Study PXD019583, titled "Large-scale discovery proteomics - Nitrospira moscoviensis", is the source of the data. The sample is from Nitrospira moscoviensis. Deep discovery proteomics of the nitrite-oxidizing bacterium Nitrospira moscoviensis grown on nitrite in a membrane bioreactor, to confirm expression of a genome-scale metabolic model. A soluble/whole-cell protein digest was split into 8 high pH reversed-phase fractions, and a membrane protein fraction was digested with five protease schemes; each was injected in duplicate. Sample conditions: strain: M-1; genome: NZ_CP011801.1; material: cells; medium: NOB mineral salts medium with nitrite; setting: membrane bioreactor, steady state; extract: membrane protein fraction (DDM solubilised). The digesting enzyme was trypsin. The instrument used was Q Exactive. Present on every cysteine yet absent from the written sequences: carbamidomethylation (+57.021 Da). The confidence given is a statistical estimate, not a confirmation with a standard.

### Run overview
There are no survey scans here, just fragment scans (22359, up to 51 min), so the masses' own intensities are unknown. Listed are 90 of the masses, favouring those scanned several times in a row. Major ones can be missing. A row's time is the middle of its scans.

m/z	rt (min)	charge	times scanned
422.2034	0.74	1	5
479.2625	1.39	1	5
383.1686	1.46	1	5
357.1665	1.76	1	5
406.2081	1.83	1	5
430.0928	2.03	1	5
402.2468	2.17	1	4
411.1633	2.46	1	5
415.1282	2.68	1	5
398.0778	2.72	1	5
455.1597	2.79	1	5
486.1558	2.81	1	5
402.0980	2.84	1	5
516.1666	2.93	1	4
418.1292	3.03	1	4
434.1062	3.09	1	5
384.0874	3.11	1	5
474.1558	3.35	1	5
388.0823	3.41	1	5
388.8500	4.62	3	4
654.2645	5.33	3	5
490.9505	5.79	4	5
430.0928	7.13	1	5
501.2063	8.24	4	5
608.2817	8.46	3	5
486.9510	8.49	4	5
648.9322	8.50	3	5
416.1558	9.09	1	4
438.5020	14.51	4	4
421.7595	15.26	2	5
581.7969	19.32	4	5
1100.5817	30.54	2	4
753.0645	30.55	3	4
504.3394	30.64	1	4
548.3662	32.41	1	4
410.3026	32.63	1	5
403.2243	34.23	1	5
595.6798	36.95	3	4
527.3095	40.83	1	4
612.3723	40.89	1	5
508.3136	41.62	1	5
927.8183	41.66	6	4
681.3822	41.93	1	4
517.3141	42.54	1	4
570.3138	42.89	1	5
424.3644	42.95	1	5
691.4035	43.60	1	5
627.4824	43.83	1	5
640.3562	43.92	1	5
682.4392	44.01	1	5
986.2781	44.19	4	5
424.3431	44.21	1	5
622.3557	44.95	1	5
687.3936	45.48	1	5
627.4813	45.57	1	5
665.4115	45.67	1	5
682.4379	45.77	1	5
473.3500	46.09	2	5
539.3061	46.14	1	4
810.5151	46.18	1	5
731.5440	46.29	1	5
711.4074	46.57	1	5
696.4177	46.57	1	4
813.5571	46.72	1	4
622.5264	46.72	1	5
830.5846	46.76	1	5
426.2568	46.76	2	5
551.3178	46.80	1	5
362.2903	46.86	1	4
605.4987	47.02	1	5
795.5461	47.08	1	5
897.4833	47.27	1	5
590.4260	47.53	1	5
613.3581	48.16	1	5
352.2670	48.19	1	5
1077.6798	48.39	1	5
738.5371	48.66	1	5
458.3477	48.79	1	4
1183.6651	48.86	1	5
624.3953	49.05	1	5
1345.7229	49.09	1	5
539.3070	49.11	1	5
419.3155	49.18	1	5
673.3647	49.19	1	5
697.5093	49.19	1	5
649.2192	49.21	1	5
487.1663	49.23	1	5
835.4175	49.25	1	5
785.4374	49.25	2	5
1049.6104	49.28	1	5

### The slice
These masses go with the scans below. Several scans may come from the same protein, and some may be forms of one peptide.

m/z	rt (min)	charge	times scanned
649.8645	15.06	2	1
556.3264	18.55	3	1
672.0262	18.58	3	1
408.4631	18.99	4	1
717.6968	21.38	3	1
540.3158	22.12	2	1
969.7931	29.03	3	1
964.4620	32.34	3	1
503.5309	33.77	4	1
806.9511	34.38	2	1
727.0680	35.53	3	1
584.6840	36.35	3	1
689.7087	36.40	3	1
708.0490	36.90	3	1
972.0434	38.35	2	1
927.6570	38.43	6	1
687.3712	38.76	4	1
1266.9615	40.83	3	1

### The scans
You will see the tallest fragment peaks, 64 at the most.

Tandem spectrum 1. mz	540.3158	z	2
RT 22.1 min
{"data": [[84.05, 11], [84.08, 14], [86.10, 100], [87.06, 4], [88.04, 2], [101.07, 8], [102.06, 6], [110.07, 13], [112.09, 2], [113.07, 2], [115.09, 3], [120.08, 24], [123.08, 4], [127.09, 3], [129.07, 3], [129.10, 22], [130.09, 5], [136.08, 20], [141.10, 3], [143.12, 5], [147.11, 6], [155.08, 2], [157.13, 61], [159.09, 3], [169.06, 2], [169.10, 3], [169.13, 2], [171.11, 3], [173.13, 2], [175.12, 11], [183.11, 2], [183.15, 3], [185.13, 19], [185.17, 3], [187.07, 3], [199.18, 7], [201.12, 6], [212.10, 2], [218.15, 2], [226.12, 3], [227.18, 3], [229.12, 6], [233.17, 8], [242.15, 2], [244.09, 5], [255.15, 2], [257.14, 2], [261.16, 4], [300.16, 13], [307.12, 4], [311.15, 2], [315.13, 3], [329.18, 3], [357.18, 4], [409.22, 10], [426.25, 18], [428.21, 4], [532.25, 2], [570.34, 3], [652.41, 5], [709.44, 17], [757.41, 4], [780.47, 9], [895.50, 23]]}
Explained peaks:
  86.10 imm. L/I
  157.13 a2
  895.50 y9
  185.13 b2
  426.25 y4
  709.44 y7
  300.16 b3
  175.12 y1
  409.22 y4-NH3
  780.47 y8
  101.07 internal-AG-CO
  199.18 internal-IL-CO
  229.12 internal-ID
  201.12 internal-ID-CO
  244.09 internal-DAG
  143.12 internal-GI-CO
  652.41 y6
  428.21 b5
  357.18 internal-IDAG
  187.07 internal-DA
  129.07 internal-AG
  227.18 internal-IL
  127.09 internal-PG-CO
  171.11 internal-GI
  155.08 internal-PG
  242.15 internal-AGI
  88.04 imm. D
  112.09 imm. R-NH3
Proposed peptide: AIDAGILPGPR
Match probability: 99%
Protein: Putative Imidazolonepropionase (NITMOv2_1037, A0A0K2G946)

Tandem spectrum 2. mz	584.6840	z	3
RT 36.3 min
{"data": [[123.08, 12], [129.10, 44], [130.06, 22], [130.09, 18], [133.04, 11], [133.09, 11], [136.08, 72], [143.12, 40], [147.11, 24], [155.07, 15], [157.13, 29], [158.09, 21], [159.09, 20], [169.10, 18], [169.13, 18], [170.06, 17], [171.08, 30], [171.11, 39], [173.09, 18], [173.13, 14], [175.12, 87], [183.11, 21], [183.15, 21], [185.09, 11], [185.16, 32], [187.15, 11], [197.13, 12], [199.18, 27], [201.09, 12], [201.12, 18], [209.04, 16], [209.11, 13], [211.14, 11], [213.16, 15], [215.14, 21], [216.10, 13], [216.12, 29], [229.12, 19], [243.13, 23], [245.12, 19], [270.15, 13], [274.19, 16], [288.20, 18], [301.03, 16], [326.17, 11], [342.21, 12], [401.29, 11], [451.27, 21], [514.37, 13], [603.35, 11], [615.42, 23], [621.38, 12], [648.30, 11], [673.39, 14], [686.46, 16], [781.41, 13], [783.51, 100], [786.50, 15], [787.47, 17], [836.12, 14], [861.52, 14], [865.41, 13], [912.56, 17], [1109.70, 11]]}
Explained peaks:
  783.51 y7
  175.12 y1
  199.18 a2
  615.42 y5
  158.09 y1-NH3
  288.20 y2
  912.56 y8
  686.46 y6
  270.15 internal-PAT
  514.37 y4
  216.10 internal-GTG
  401.29 y3
Proposed peptide: LIDGTGAVLEPATLLIR
Match probability: 98%
Protein: Putative Imidazolonepropionase (NITMOv2_1037, A0A0K2G946)

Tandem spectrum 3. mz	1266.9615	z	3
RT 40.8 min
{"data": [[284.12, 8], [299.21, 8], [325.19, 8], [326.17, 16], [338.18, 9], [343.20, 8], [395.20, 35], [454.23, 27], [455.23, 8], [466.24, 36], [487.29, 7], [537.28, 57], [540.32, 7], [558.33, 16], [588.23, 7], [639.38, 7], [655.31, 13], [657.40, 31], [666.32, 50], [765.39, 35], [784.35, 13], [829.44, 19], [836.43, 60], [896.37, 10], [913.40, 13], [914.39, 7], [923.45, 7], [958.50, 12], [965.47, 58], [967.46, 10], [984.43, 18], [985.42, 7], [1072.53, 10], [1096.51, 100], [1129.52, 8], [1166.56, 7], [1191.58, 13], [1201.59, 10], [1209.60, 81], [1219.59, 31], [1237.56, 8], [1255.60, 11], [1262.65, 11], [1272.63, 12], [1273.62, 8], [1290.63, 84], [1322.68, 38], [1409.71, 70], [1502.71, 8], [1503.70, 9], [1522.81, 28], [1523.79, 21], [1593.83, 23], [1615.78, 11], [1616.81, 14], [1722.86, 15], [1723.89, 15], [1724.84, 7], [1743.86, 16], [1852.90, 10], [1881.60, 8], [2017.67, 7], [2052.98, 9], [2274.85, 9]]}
Explained peaks:
  1096.51 y10
  1290.63 b14
  1209.60 y11
  1409.71 y13
  836.43 y8
  965.47 y9
  537.28 y5
  666.32 y6
  1322.68 y12
  466.24 y4
  395.20 y3
  765.39 y7
  657.40 b7
  1219.59 b13
  1522.81 y14
  454.23 internal-PDLQ
  1593.83 y15
  829.44 b9
  1743.86 b18
  326.17 internal-PDL
  558.33 b6
  1722.86 y16
  1191.58 y11-H2O
  958.50 b10
  1272.63 b14-H2O
  1615.78 b17
  1072.53 b12
  1201.59 b13-H2O
  2052.98 y19
  338.18 y2
  1503.70 b16 isotope
  1273.62 b14-NH3
  1502.71 b16
  284.12 internal-APD
  299.21 b3
  487.29 b5
  639.38 b7-H2O
  1166.56 y34+++
  540.32 b6-H2O
Proposed peptide: KGLSTAVGDEGGFAPDLQSNEEALSLIMEAVEAAGYR with an M+3 precursor
Match probability: 98%
Protein: Enolase (eno, A0A0K2GFS9)

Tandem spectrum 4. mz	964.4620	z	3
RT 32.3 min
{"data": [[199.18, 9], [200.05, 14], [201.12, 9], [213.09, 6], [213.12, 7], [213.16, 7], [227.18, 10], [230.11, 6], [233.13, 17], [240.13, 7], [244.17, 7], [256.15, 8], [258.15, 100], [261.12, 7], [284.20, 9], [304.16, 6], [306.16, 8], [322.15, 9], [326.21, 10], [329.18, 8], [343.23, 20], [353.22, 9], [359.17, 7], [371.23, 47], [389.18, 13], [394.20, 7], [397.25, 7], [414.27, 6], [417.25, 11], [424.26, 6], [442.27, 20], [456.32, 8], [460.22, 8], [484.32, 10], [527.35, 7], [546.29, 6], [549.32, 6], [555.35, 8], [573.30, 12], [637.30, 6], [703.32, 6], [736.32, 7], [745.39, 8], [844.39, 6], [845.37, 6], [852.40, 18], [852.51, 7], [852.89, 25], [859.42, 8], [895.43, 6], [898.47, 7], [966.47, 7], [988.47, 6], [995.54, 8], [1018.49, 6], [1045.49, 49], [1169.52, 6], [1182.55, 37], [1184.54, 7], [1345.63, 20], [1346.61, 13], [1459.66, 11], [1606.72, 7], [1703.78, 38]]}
Explained peaks:
  258.15 b3
  1045.49 y9
  371.23 b4
  1703.78 y14
  1182.55 y10
  852.89 y14++ isotope
  1345.63 y11
  343.23 a4
  852.40 y14++
  1459.66 y12
  417.25 y3
  227.18 internal-LL
  484.32 b5
  199.18 internal-LL-CO
  284.20 internal-GLL
  353.22 b4-H2O
  555.35 b6
  460.22 internal-TPFN
  745.39 y6
  456.32 a5
  859.42 y7
  359.17 internal-PFN
  527.35 a6
  240.13 b3-H2O
  1606.72 y13
  988.47 y8
  230.11 internal-AGT
  304.16 y2
  546.29 y4
Proposed peptide: SGLLIAMGTDAGTPFNYHGENAQELER
Match probability: 99%
Protein: Putative Imidazolonepropionase (NITMOv2_1037, A0A0K2G946)

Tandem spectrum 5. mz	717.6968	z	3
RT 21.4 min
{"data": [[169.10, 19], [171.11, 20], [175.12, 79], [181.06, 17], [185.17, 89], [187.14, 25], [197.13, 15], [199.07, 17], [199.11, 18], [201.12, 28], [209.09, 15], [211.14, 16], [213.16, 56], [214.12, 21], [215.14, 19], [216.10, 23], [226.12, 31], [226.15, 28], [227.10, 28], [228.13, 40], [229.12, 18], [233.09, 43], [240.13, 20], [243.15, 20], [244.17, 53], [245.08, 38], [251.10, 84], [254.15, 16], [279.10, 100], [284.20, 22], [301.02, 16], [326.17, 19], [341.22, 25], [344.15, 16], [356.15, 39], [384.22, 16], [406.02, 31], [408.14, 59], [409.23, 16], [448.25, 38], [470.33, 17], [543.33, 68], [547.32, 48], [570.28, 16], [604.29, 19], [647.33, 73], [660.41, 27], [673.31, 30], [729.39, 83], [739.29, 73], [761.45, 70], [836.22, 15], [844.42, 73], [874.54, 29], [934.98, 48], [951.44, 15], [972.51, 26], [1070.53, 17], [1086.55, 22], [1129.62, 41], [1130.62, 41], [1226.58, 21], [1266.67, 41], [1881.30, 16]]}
Explained peaks: none
Proposed peptide: no peptide assigned

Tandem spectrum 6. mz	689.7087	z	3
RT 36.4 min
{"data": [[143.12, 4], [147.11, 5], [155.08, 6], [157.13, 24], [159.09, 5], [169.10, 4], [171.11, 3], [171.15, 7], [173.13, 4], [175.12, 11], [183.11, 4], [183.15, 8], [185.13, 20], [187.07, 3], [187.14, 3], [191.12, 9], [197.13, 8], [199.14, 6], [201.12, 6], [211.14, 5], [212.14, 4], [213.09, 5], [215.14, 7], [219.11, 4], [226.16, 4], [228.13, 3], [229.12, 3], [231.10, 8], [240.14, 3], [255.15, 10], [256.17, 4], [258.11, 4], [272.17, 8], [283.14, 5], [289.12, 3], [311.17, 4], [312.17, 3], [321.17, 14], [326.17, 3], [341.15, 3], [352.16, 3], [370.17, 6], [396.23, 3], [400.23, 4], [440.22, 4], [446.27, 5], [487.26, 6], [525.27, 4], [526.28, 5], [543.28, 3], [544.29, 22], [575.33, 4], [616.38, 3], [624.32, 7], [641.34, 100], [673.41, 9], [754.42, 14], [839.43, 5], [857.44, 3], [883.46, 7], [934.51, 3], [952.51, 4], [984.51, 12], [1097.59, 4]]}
Explained peaks:
  641.34 y7
  157.13 a2
  544.29 y6
  185.13 b2
  321.17 y7++
  754.42 y8
  984.51 y10
  175.12 y1
  255.15 y2-NH3
  272.17 y2
  197.13 internal-LT-H2O
  183.15 internal-LP-CO
  231.10 internal-ET
  215.14 internal-LT
  883.46 y9
  370.17 internal-PGSGA
  487.26 y5
  201.12 internal-TV
  155.08 internal-PG
  211.14 internal-LP
  839.43 b9-H2O
  213.09 internal-ET-H2O
  400.23 y4
  169.10 internal-AP
  1097.59 y11
  256.17 b3
  525.27 b6-H2O
  173.13 internal-TV-CO
  258.11 internal-AGE
  952.51 b10-H2O
  183.11 internal-TV-H2O
  857.44 b9
  187.14 internal-LT-CO
  187.07 internal-GE
  228.13 internal-VQ
  543.28 b6
  312.17 y7-H2O++
Proposed peptide: ALAGETVQSLLTELPGSGAPR
Match probability: 99%
Protein: Ribonuclease BN (NITMOv2_1984, A0A0K2GBS7)

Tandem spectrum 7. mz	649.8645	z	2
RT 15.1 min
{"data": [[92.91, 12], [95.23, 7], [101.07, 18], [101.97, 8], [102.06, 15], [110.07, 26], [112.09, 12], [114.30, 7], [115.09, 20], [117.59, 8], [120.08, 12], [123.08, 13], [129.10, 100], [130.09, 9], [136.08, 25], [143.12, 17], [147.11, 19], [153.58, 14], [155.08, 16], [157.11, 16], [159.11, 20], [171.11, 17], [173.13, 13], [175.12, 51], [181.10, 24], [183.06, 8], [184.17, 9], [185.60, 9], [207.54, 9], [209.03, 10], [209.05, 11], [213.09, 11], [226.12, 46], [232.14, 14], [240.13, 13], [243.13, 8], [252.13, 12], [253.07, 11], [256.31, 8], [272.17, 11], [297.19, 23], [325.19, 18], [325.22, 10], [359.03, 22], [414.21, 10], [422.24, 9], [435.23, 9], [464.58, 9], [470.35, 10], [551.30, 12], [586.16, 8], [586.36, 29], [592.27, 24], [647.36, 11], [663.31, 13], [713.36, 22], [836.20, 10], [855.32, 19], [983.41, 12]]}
Explained peaks:
  175.12 y1
  586.36 y5
  713.36 b6
  101.07 imm. Q
  157.11 y1-H2O
  102.06 imm. E
  112.09 imm. R-NH3
  414.21 b3
Proposed peptide: RQELADVQIAR
Match probability: 90%
Protein: LysM domain-containing protein (NITMOv2_3366, A0A0K2GFM2)

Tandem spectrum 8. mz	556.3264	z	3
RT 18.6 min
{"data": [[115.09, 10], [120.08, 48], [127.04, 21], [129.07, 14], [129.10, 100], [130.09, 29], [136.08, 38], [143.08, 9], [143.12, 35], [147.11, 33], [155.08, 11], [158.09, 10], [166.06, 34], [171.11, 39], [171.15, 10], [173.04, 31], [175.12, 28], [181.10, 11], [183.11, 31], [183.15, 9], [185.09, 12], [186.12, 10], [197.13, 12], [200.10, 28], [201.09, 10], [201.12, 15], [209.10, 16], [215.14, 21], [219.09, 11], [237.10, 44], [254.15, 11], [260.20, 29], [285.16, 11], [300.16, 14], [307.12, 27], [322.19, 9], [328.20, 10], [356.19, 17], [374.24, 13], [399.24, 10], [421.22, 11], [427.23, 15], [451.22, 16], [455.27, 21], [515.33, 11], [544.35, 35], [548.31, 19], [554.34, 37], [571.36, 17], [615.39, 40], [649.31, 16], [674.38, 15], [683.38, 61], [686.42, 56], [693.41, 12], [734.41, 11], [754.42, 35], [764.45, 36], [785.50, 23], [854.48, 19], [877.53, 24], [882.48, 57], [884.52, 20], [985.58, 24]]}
Explained peaks:
  129.10 y1-H2O
  683.38 b6
  882.48 b8
  686.42 y8
  120.08 b2-NH3++
  615.39 y7
  554.34 b5
  754.42 b7
  544.35 y6
  147.11 y1
  260.20 y2
  130.09 y1-NH3
  200.10 internal-AAG
  785.50 y9
  455.27 b4
  854.48 a8
  548.31 y12-H2O++
  300.16 internal-AVE
  285.16 internal-GAGV
Proposed peptide: VRQAVEAQVAAGAGVIK
Match probability: 99%
Protein: Putative Imidazolonepropionase (NITMOv2_1037, A0A0K2G946)
Probable co-eluting peptide: RYMPTIEVGKDGGLK, charge 3, m/z 555.30; its peaks: y4 374.24, b3 451.22, b5 649.31, y7 674.38

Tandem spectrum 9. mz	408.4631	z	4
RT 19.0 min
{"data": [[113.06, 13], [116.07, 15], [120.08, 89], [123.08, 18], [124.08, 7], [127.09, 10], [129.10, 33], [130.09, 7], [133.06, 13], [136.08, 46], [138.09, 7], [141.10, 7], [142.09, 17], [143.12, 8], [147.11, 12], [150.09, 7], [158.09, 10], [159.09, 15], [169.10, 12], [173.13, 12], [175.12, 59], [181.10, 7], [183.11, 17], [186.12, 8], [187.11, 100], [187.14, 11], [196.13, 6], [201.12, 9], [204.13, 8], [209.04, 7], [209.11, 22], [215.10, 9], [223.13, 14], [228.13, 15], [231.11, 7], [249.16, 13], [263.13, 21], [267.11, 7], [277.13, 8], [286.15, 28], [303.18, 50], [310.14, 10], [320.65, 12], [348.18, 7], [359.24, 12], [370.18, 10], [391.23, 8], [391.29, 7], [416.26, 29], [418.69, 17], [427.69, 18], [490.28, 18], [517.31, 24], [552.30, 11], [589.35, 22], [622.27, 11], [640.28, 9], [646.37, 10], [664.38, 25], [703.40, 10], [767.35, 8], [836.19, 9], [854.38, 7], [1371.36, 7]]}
Explained peaks:
  187.11 a2
  120.08 imm. F
  175.12 y1
  303.18 y2
  416.26 y3
  286.15 y2-NH3
  664.38 y5
  517.31 y4
  427.69 b8++
  183.11 internal-SI-H2O
  418.69 b8-H2O++
  173.13 internal-SI-CO
  646.37 y5-H2O
  158.09 y1-NH3
  215.10 b2
  201.12 internal-SI
  767.35 b7
  854.38 b8
Proposed peptide: DVGSRDHSIFTLQR
Match probability: 99%
Protein: Putative Imidazolonepropionase (NITMOv2_1037, A0A0K2G946)

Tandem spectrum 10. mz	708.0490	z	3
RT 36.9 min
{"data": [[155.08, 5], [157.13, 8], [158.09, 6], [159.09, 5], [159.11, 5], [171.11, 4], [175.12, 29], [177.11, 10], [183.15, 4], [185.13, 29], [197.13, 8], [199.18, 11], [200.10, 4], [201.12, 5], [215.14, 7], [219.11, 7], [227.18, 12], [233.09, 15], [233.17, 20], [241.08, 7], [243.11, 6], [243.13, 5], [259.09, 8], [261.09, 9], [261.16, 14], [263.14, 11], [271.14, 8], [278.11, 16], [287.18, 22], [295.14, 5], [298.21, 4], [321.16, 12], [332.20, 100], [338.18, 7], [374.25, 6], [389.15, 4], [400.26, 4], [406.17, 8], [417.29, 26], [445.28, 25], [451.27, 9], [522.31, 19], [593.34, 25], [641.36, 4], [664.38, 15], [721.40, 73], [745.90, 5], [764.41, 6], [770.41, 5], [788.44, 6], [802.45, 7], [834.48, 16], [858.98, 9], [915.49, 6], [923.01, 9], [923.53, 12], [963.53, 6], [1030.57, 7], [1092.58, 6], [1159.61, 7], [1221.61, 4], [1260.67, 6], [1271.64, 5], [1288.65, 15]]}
Explained peaks:
  721.40 y7
  185.13 internal-AI
  175.12 y1
  593.34 y5
  522.31 y4
  834.48 y8
  278.11 b2
  1288.65 b10
  664.38 y6
  227.18 internal-LL
  321.16 y2-NH3
  199.18 internal-LL-CO
  923.01 y16++
  858.98 y15++
  451.27 y3
  261.09 b2-NH3
  259.09 internal-EE
  157.13 internal-AI-CO
  406.17 b3
  271.14 internal-GAAA
  338.18 y2
  802.45 y14++
  1159.61 b9
  241.08 internal-EE-H2O
  215.14 internal-IE-CO
  1030.57 b8
  963.53 y9
  1092.58 y10
  788.44 b6
  243.11 internal-NQ
  158.09 y1-NH3
  1260.67 a10
  243.13 internal-IE
  1271.64 b10-NH3
  745.90 y13++
  200.10 internal-GAA
  1221.61 y11
  389.15 b3-NH3
  171.11 internal-LG
Proposed peptide: YNQLLRIEEELGAAAIYR
Match probability: 99%
Protein: Enolase (eno, A0A0K2GFS9)

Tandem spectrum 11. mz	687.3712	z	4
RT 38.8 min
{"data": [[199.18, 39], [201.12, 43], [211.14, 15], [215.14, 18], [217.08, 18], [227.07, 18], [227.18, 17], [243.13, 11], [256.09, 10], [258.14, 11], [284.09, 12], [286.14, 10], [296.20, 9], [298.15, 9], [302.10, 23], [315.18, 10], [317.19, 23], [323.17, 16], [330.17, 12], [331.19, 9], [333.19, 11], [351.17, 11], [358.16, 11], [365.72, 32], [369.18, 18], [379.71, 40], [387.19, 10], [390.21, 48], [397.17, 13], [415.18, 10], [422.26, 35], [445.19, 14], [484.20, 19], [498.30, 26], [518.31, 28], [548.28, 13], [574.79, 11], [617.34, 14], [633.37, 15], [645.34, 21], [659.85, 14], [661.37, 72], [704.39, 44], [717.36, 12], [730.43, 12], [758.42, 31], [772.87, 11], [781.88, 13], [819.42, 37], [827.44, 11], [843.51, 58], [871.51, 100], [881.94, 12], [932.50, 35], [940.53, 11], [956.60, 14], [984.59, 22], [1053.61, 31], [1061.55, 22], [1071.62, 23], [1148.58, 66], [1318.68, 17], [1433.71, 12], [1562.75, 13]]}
Explained peaks:
  871.51 b7
  661.37 b5
  1148.58 y9
  843.51 a7
  390.21 y3
  704.39 y5
  201.12 internal-LS
  379.71 b6++
  199.18 a2
  819.42 y6
  932.50 y7
  1053.61 b9-H2O
  758.42 b6
  518.31 y4
  498.30 b4
  1071.62 b9
  302.10 internal-EDG
  1061.55 y8
  984.59 b8
  215.14 internal-IE-CO
  217.08 internal-SE
  227.18 b2
  1318.68 y11
  211.14 internal-PI
  633.37 a5
  956.60 a8
  445.19 internal-SIED
  659.85 y11++
  548.28 internal-LDRY
  781.88 y13++
  1562.75 y13
  284.09 internal-EDG-H2O
  330.17 internal-SIE
  1433.71 y12
  730.43 a6
  717.36 y12++
  881.94 y15++
  243.13 internal-IE
  772.87 y13-H2O++
  333.19 y2
  258.14 internal-GLS
  358.16 internal-IED
  574.79 y9++
  387.19 internal-GLSE
  286.14 internal-DGL
  315.18 y2-H2O
  415.18 internal-IEDG
  331.19 b5++
Proposed peptide: LLDRYPILSIEDGLSELDWKGWK
Match probability: 99%
Protein: Enolase (eno, A0A0K2GFS9)

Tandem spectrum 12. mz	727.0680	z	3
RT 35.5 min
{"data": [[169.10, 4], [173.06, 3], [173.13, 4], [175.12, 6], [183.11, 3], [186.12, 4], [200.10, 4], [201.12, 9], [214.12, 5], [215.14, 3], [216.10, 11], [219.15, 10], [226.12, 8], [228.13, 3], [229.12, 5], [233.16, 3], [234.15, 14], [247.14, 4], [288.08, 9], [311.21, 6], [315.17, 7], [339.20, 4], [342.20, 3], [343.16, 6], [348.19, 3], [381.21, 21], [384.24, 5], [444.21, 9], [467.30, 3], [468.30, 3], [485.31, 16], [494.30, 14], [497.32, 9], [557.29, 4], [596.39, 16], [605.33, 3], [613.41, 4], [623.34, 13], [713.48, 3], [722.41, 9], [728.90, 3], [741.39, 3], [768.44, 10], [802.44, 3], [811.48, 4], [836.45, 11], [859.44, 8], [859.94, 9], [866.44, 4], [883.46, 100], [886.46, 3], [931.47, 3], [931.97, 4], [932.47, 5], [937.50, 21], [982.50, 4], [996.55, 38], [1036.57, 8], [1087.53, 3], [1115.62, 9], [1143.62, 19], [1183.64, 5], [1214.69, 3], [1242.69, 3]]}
Explained peaks:
  883.46 b8
  996.55 b9
  381.21 y3
  937.50 y8
  1143.62 b10
  596.39 b5
  494.30 y4
  234.15 y2
  623.34 y5
  216.10 internal-TN
  836.45 y7
  768.44 b7
  219.15 internal-FV-CO
  1115.62 a10
  288.08 internal-GDD
  497.32 b4
  444.21 internal-TNVE
  201.12 internal-VT
  722.41 y6
  1036.57 y9
  315.17 internal-VTN
  343.16 internal-NVE
  1183.64 y10
  229.12 internal-DI
  384.24 b3
  214.12 internal-NV
  866.44 b8-NH3
  173.13 internal-VT-CO
  247.14 internal-FV
  186.12 internal-NV-CO
  173.06 internal-GD
  183.11 internal-VT-H2O
  605.33 y5-H2O
  1242.69 b11
  348.19 internal-FVT
  342.20 internal-VEI
  228.13 internal-VQ
  1214.69 a11
Proposed peptide: RVQLVGDDIFVTNVEIFSK
Match probability: 99%
Protein: Enolase (eno, A0A0K2GFS9)

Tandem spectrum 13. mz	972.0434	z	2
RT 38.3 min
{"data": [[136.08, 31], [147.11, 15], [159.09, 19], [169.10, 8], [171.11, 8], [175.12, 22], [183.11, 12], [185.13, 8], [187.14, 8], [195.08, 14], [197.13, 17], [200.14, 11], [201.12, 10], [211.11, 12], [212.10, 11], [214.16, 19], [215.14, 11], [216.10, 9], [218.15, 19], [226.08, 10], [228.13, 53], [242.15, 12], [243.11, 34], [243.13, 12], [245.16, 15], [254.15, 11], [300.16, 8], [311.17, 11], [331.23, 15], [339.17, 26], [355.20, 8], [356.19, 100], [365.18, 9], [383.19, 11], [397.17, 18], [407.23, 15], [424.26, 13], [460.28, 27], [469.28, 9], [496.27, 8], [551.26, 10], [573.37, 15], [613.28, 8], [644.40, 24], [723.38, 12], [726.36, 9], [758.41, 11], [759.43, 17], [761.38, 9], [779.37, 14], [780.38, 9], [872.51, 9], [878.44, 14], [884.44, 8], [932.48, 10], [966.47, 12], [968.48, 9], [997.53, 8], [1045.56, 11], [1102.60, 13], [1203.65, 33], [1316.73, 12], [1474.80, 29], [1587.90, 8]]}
Explained peaks:
  356.19 b3
  228.13 b2
  243.11 internal-NQ
  1203.65 y11
  1474.80 y14
  460.28 y4
  339.17 b3-NH3
  644.40 y6
  214.16 internal-QI-CO
  218.15 y2
  759.43 y7
  197.13 internal-TL-H2O
  147.11 y1
  573.37 y5
  331.23 y3
  1102.60 y10
  243.13 internal-IE
  1316.73 y12
  242.15 internal-QI
  211.11 b2-NH3
  200.14 a2
  215.14 internal-TL
  201.12 y2-NH3
  469.28 b4
  872.51 y8
  187.14 internal-TL-CO
  171.11 internal-IG
  185.13 internal-AI
  300.16 internal-LDA
  1587.90 y15
Proposed peptide: LNQIGTLTETLDAIELAK
Match probability: 99%
Protein: Enolase (eno, A0A0K2GFS9)

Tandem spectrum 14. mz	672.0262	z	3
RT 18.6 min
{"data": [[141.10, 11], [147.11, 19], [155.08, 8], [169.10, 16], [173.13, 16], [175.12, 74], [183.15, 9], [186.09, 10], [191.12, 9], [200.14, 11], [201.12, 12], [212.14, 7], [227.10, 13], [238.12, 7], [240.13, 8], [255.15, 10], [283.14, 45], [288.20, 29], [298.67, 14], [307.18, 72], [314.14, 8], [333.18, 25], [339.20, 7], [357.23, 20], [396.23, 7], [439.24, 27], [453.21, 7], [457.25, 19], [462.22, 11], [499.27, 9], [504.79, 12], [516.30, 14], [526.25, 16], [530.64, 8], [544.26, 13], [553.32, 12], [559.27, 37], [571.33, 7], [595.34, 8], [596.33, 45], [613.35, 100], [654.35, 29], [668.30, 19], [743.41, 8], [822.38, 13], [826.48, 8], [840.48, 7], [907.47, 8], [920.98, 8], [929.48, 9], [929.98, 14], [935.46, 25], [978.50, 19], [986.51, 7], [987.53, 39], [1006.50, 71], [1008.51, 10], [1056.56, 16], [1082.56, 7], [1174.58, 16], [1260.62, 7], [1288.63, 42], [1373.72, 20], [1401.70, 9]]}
Explained peaks:
  613.35 y6
  175.12 y1
  307.18 y6++
  1006.50 b10
  596.33 y6-NH3
  283.14 internal-PAN
  1288.63 b13
  439.24 internal-PGAGR
  935.46 b9
  1373.72 a14
  978.50 a10
  668.30 b6
  169.10 internal-AP
  1174.58 b12
  298.67 y6-NH3++
  516.30 y5
  227.10 internal-PE
  822.38 b8
  504.79 y10++
  141.10 internal-AP-CO
  186.09 internal-AN
  499.27 y5-NH3
  1401.70 b14
  907.47 a9
  240.13 internal-APA
  155.08 internal-PG
  840.48 y8
  339.20 internal-PGIA
  396.23 internal-PANL
Proposed peptide: [Gln->pyro-Glu]-QSPESRPGIAPANLPGAGRR
Match probability: 90%
Protein: LysM domain-containing protein (NITMOv2_3366, A0A0K2GFM2)

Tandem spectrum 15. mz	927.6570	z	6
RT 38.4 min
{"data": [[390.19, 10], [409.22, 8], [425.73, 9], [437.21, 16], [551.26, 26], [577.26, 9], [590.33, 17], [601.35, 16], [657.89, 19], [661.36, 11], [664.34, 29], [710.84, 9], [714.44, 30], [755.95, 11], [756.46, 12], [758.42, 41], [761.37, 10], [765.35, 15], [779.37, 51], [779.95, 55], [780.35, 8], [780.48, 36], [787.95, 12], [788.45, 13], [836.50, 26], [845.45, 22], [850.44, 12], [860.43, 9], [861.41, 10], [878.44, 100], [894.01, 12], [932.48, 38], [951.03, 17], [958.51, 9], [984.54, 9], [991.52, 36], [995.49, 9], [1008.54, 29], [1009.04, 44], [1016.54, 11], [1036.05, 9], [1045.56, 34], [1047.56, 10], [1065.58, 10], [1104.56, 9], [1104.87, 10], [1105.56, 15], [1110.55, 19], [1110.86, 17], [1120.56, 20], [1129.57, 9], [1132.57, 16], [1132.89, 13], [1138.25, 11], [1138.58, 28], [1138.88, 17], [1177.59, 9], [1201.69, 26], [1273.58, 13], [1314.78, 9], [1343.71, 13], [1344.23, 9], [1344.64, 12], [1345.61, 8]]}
Explained peaks: none
Proposed peptide: not identified

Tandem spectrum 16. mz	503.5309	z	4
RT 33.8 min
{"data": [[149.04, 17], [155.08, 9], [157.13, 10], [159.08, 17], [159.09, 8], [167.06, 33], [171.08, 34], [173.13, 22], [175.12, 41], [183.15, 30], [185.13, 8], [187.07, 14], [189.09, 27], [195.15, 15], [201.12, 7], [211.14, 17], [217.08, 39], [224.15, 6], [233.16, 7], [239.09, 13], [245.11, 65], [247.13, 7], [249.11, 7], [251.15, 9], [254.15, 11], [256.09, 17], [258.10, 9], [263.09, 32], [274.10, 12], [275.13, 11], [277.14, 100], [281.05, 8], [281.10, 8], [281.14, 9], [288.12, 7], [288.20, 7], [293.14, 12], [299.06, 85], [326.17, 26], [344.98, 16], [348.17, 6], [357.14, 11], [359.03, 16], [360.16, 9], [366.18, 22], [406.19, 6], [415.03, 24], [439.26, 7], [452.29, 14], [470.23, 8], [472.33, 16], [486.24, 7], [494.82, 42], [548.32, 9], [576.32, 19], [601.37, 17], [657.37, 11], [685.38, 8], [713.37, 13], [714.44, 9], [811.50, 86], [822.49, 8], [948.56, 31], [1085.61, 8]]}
Explained peaks:
  811.50 y7
  175.12 y1
  217.08 b2
  948.56 y8
  189.09 a2
  326.17 internal-PID
  366.18 internal-DLH
  576.32 internal-PIDLH
  601.37 y5
  256.09 internal-DAS-H2O
  472.33 y4
  713.37 internal-PIDLHH
  274.10 internal-DAS
  657.37 y11++
  357.14 b4-H2O
  714.44 y6
  470.23 b5-H2O
  1085.61 y9
  439.26 internal-LPID
  288.20 y2
  288.12 b3
Proposed peptide: TDASLPIDLHHPLEALLR
Match probability: 99%
Protein: Ribonuclease BN (NITMOv2_1984, A0A0K2GBS7)

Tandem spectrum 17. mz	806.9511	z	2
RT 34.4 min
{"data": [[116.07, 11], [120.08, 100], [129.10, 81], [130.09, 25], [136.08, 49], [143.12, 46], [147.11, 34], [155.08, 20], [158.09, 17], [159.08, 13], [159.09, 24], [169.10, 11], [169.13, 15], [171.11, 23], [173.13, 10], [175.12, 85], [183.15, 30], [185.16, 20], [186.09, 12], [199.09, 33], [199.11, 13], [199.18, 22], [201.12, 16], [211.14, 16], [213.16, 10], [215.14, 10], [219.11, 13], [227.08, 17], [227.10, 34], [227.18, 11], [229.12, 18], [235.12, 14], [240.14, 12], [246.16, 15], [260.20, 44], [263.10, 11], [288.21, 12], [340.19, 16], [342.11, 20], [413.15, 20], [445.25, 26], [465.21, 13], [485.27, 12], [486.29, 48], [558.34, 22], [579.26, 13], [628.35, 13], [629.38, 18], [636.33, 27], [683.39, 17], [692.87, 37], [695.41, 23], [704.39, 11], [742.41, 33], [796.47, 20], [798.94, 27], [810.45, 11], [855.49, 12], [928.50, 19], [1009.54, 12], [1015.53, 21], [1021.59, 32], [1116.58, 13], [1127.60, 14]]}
Explained peaks: none
Proposed peptide: none found

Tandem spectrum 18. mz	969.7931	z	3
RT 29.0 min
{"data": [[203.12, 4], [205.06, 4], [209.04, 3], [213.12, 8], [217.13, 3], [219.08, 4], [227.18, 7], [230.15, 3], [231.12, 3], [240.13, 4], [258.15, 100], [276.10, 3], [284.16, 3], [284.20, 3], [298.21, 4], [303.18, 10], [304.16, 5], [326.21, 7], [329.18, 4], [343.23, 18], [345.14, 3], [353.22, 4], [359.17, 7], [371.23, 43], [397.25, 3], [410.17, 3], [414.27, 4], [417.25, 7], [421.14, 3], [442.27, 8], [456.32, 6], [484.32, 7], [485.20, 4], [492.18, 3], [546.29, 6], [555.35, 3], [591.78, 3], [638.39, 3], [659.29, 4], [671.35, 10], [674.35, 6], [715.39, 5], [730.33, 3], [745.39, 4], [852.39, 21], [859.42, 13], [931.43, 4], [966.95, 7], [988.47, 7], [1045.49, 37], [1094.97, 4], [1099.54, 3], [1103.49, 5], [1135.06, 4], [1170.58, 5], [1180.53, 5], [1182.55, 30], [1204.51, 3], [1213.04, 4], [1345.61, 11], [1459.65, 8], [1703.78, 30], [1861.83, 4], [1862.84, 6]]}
Against scan 4, this peptide measures about 15.99 Da heavier. Shared peaks include scan 4's y7, y8, y9, y10, y11, y12, y14 and y14++.
Explained peaks:
  258.15 b3
  371.23 b4
  1045.49 y9
  1703.78 y14
  1182.55 y10
  852.39 y14++
  343.23 a4
  859.42 y7
  1345.61 y11
  1459.65 y12
  359.17 internal-PFN
  484.32 b5
  417.25 y3
  227.18 internal-LL
  988.47 y8
  966.95 y17++
  456.32 a5
  546.29 y4
  674.35 y5
  1862.84 y16 isotope
  1103.49 y20++
  304.16 y2
  1861.83 y16
  298.21 internal-LIA
  745.39 y6
  205.06 internal-M[Oxidation]G
  353.22 b4-H2O
  1094.97 y20-NH3++
  219.08 internal-AM[Oxidation]
  659.29 internal-PFNYH
  240.13 b3-H2O
  931.43 y16++
  284.20 internal-GLL
  345.14 internal-GTDA
  730.33 y12++
  276.10 internal-AM[Oxidation]G
  555.35 b6
  230.15 a3
  591.78 y10++
  638.39 b7-CH4SO
  421.14 internal-M[Oxidation]GTD
Proposed peptide: SGLLIAM[Oxidation]GTDAGTPFNYHGENAQELER
Match probability: 99%
Protein: Putative Imidazolonepropionase (NITMOv2_1037, A0A0K2G946)

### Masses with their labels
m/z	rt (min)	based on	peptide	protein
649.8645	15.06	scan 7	RQELADVQIAR	LysM domain-containing protein (A0A0K2GFM2)
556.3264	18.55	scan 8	VRQAVEAQVAAGAGVIK	Putative Imidazolonepropionase (A0A0K2G946)
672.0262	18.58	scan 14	[Gln->pyro-Glu]-QSPESRPGIAPANLPGAGRR	LysM domain-containing protein (A0A0K2GFM2)
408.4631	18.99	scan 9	DVGSRDHSIFTLQR	Putative Imidazolonepropionase (A0A0K2G946)
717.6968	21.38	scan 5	not assigned	-
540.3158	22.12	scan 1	AIDAGILPGPR	Putative Imidazolonepropionase (A0A0K2G946)
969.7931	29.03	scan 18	SGLLIAM[Oxidation]GTDAGTPFNYHGENAQELER	Putative Imidazolonepropionase (A0A0K2G946)
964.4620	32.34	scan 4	SGLLIAMGTDAGTPFNYHGENAQELER	Putative Imidazolonepropionase (A0A0K2G946)
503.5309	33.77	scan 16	TDASLPIDLHHPLEALLR	Ribonuclease BN (A0A0K2GBS7)
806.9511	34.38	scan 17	not assigned	-
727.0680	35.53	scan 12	RVQLVGDDIFVTNVEIFSK	eno
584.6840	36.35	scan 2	LIDGTGAVLEPATLLIR	Putative Imidazolonepropionase (A0A0K2G946)
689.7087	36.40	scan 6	ALAGETVQSLLTELPGSGAPR	Ribonuclease BN (A0A0K2GBS7)
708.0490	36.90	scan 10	YNQLLRIEEELGAAAIYR	eno
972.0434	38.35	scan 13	LNQIGTLTETLDAIELAK	eno
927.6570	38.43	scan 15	not assigned	-
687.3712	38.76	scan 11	LLDRYPILSIEDGLSELDWKGWK	eno
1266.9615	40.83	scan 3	KGLSTAVGDEGGFAPDLQSNEEALSLIMEAVEAAGYR with an M+3 precursor	eno

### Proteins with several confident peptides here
- Scans 1, 2, 4, 8, 9 and 18: 5 peptides of Putative Imidazolonepropionase (NITMOv2_1037, A0A0K2G946). These scans cover residues 10-26, 107-131, 159-175 and 299-325 of its 402 residues.
- Scans 3, 10, 11, 12 and 13: 5 peptides of Enolase (eno, A0A0K2GFS9). These scans cover residues 196-232, 276-298, 307-325, 339-356 and 402-419 of its 428 residues.
- Scans 6 and 16: 2 peptides of Ribonuclease BN (NITMOv2_1984, A0A0K2GBS7). These scans cover residues 399-416 and 425-445 of its 447 residues.
- Scans 7 and 14: 2 peptides of LysM domain-containing protein (NITMOv2_3366, A0A0K2GFM2). These scans cover residues 73-83 and 145-164 of its 264 residues.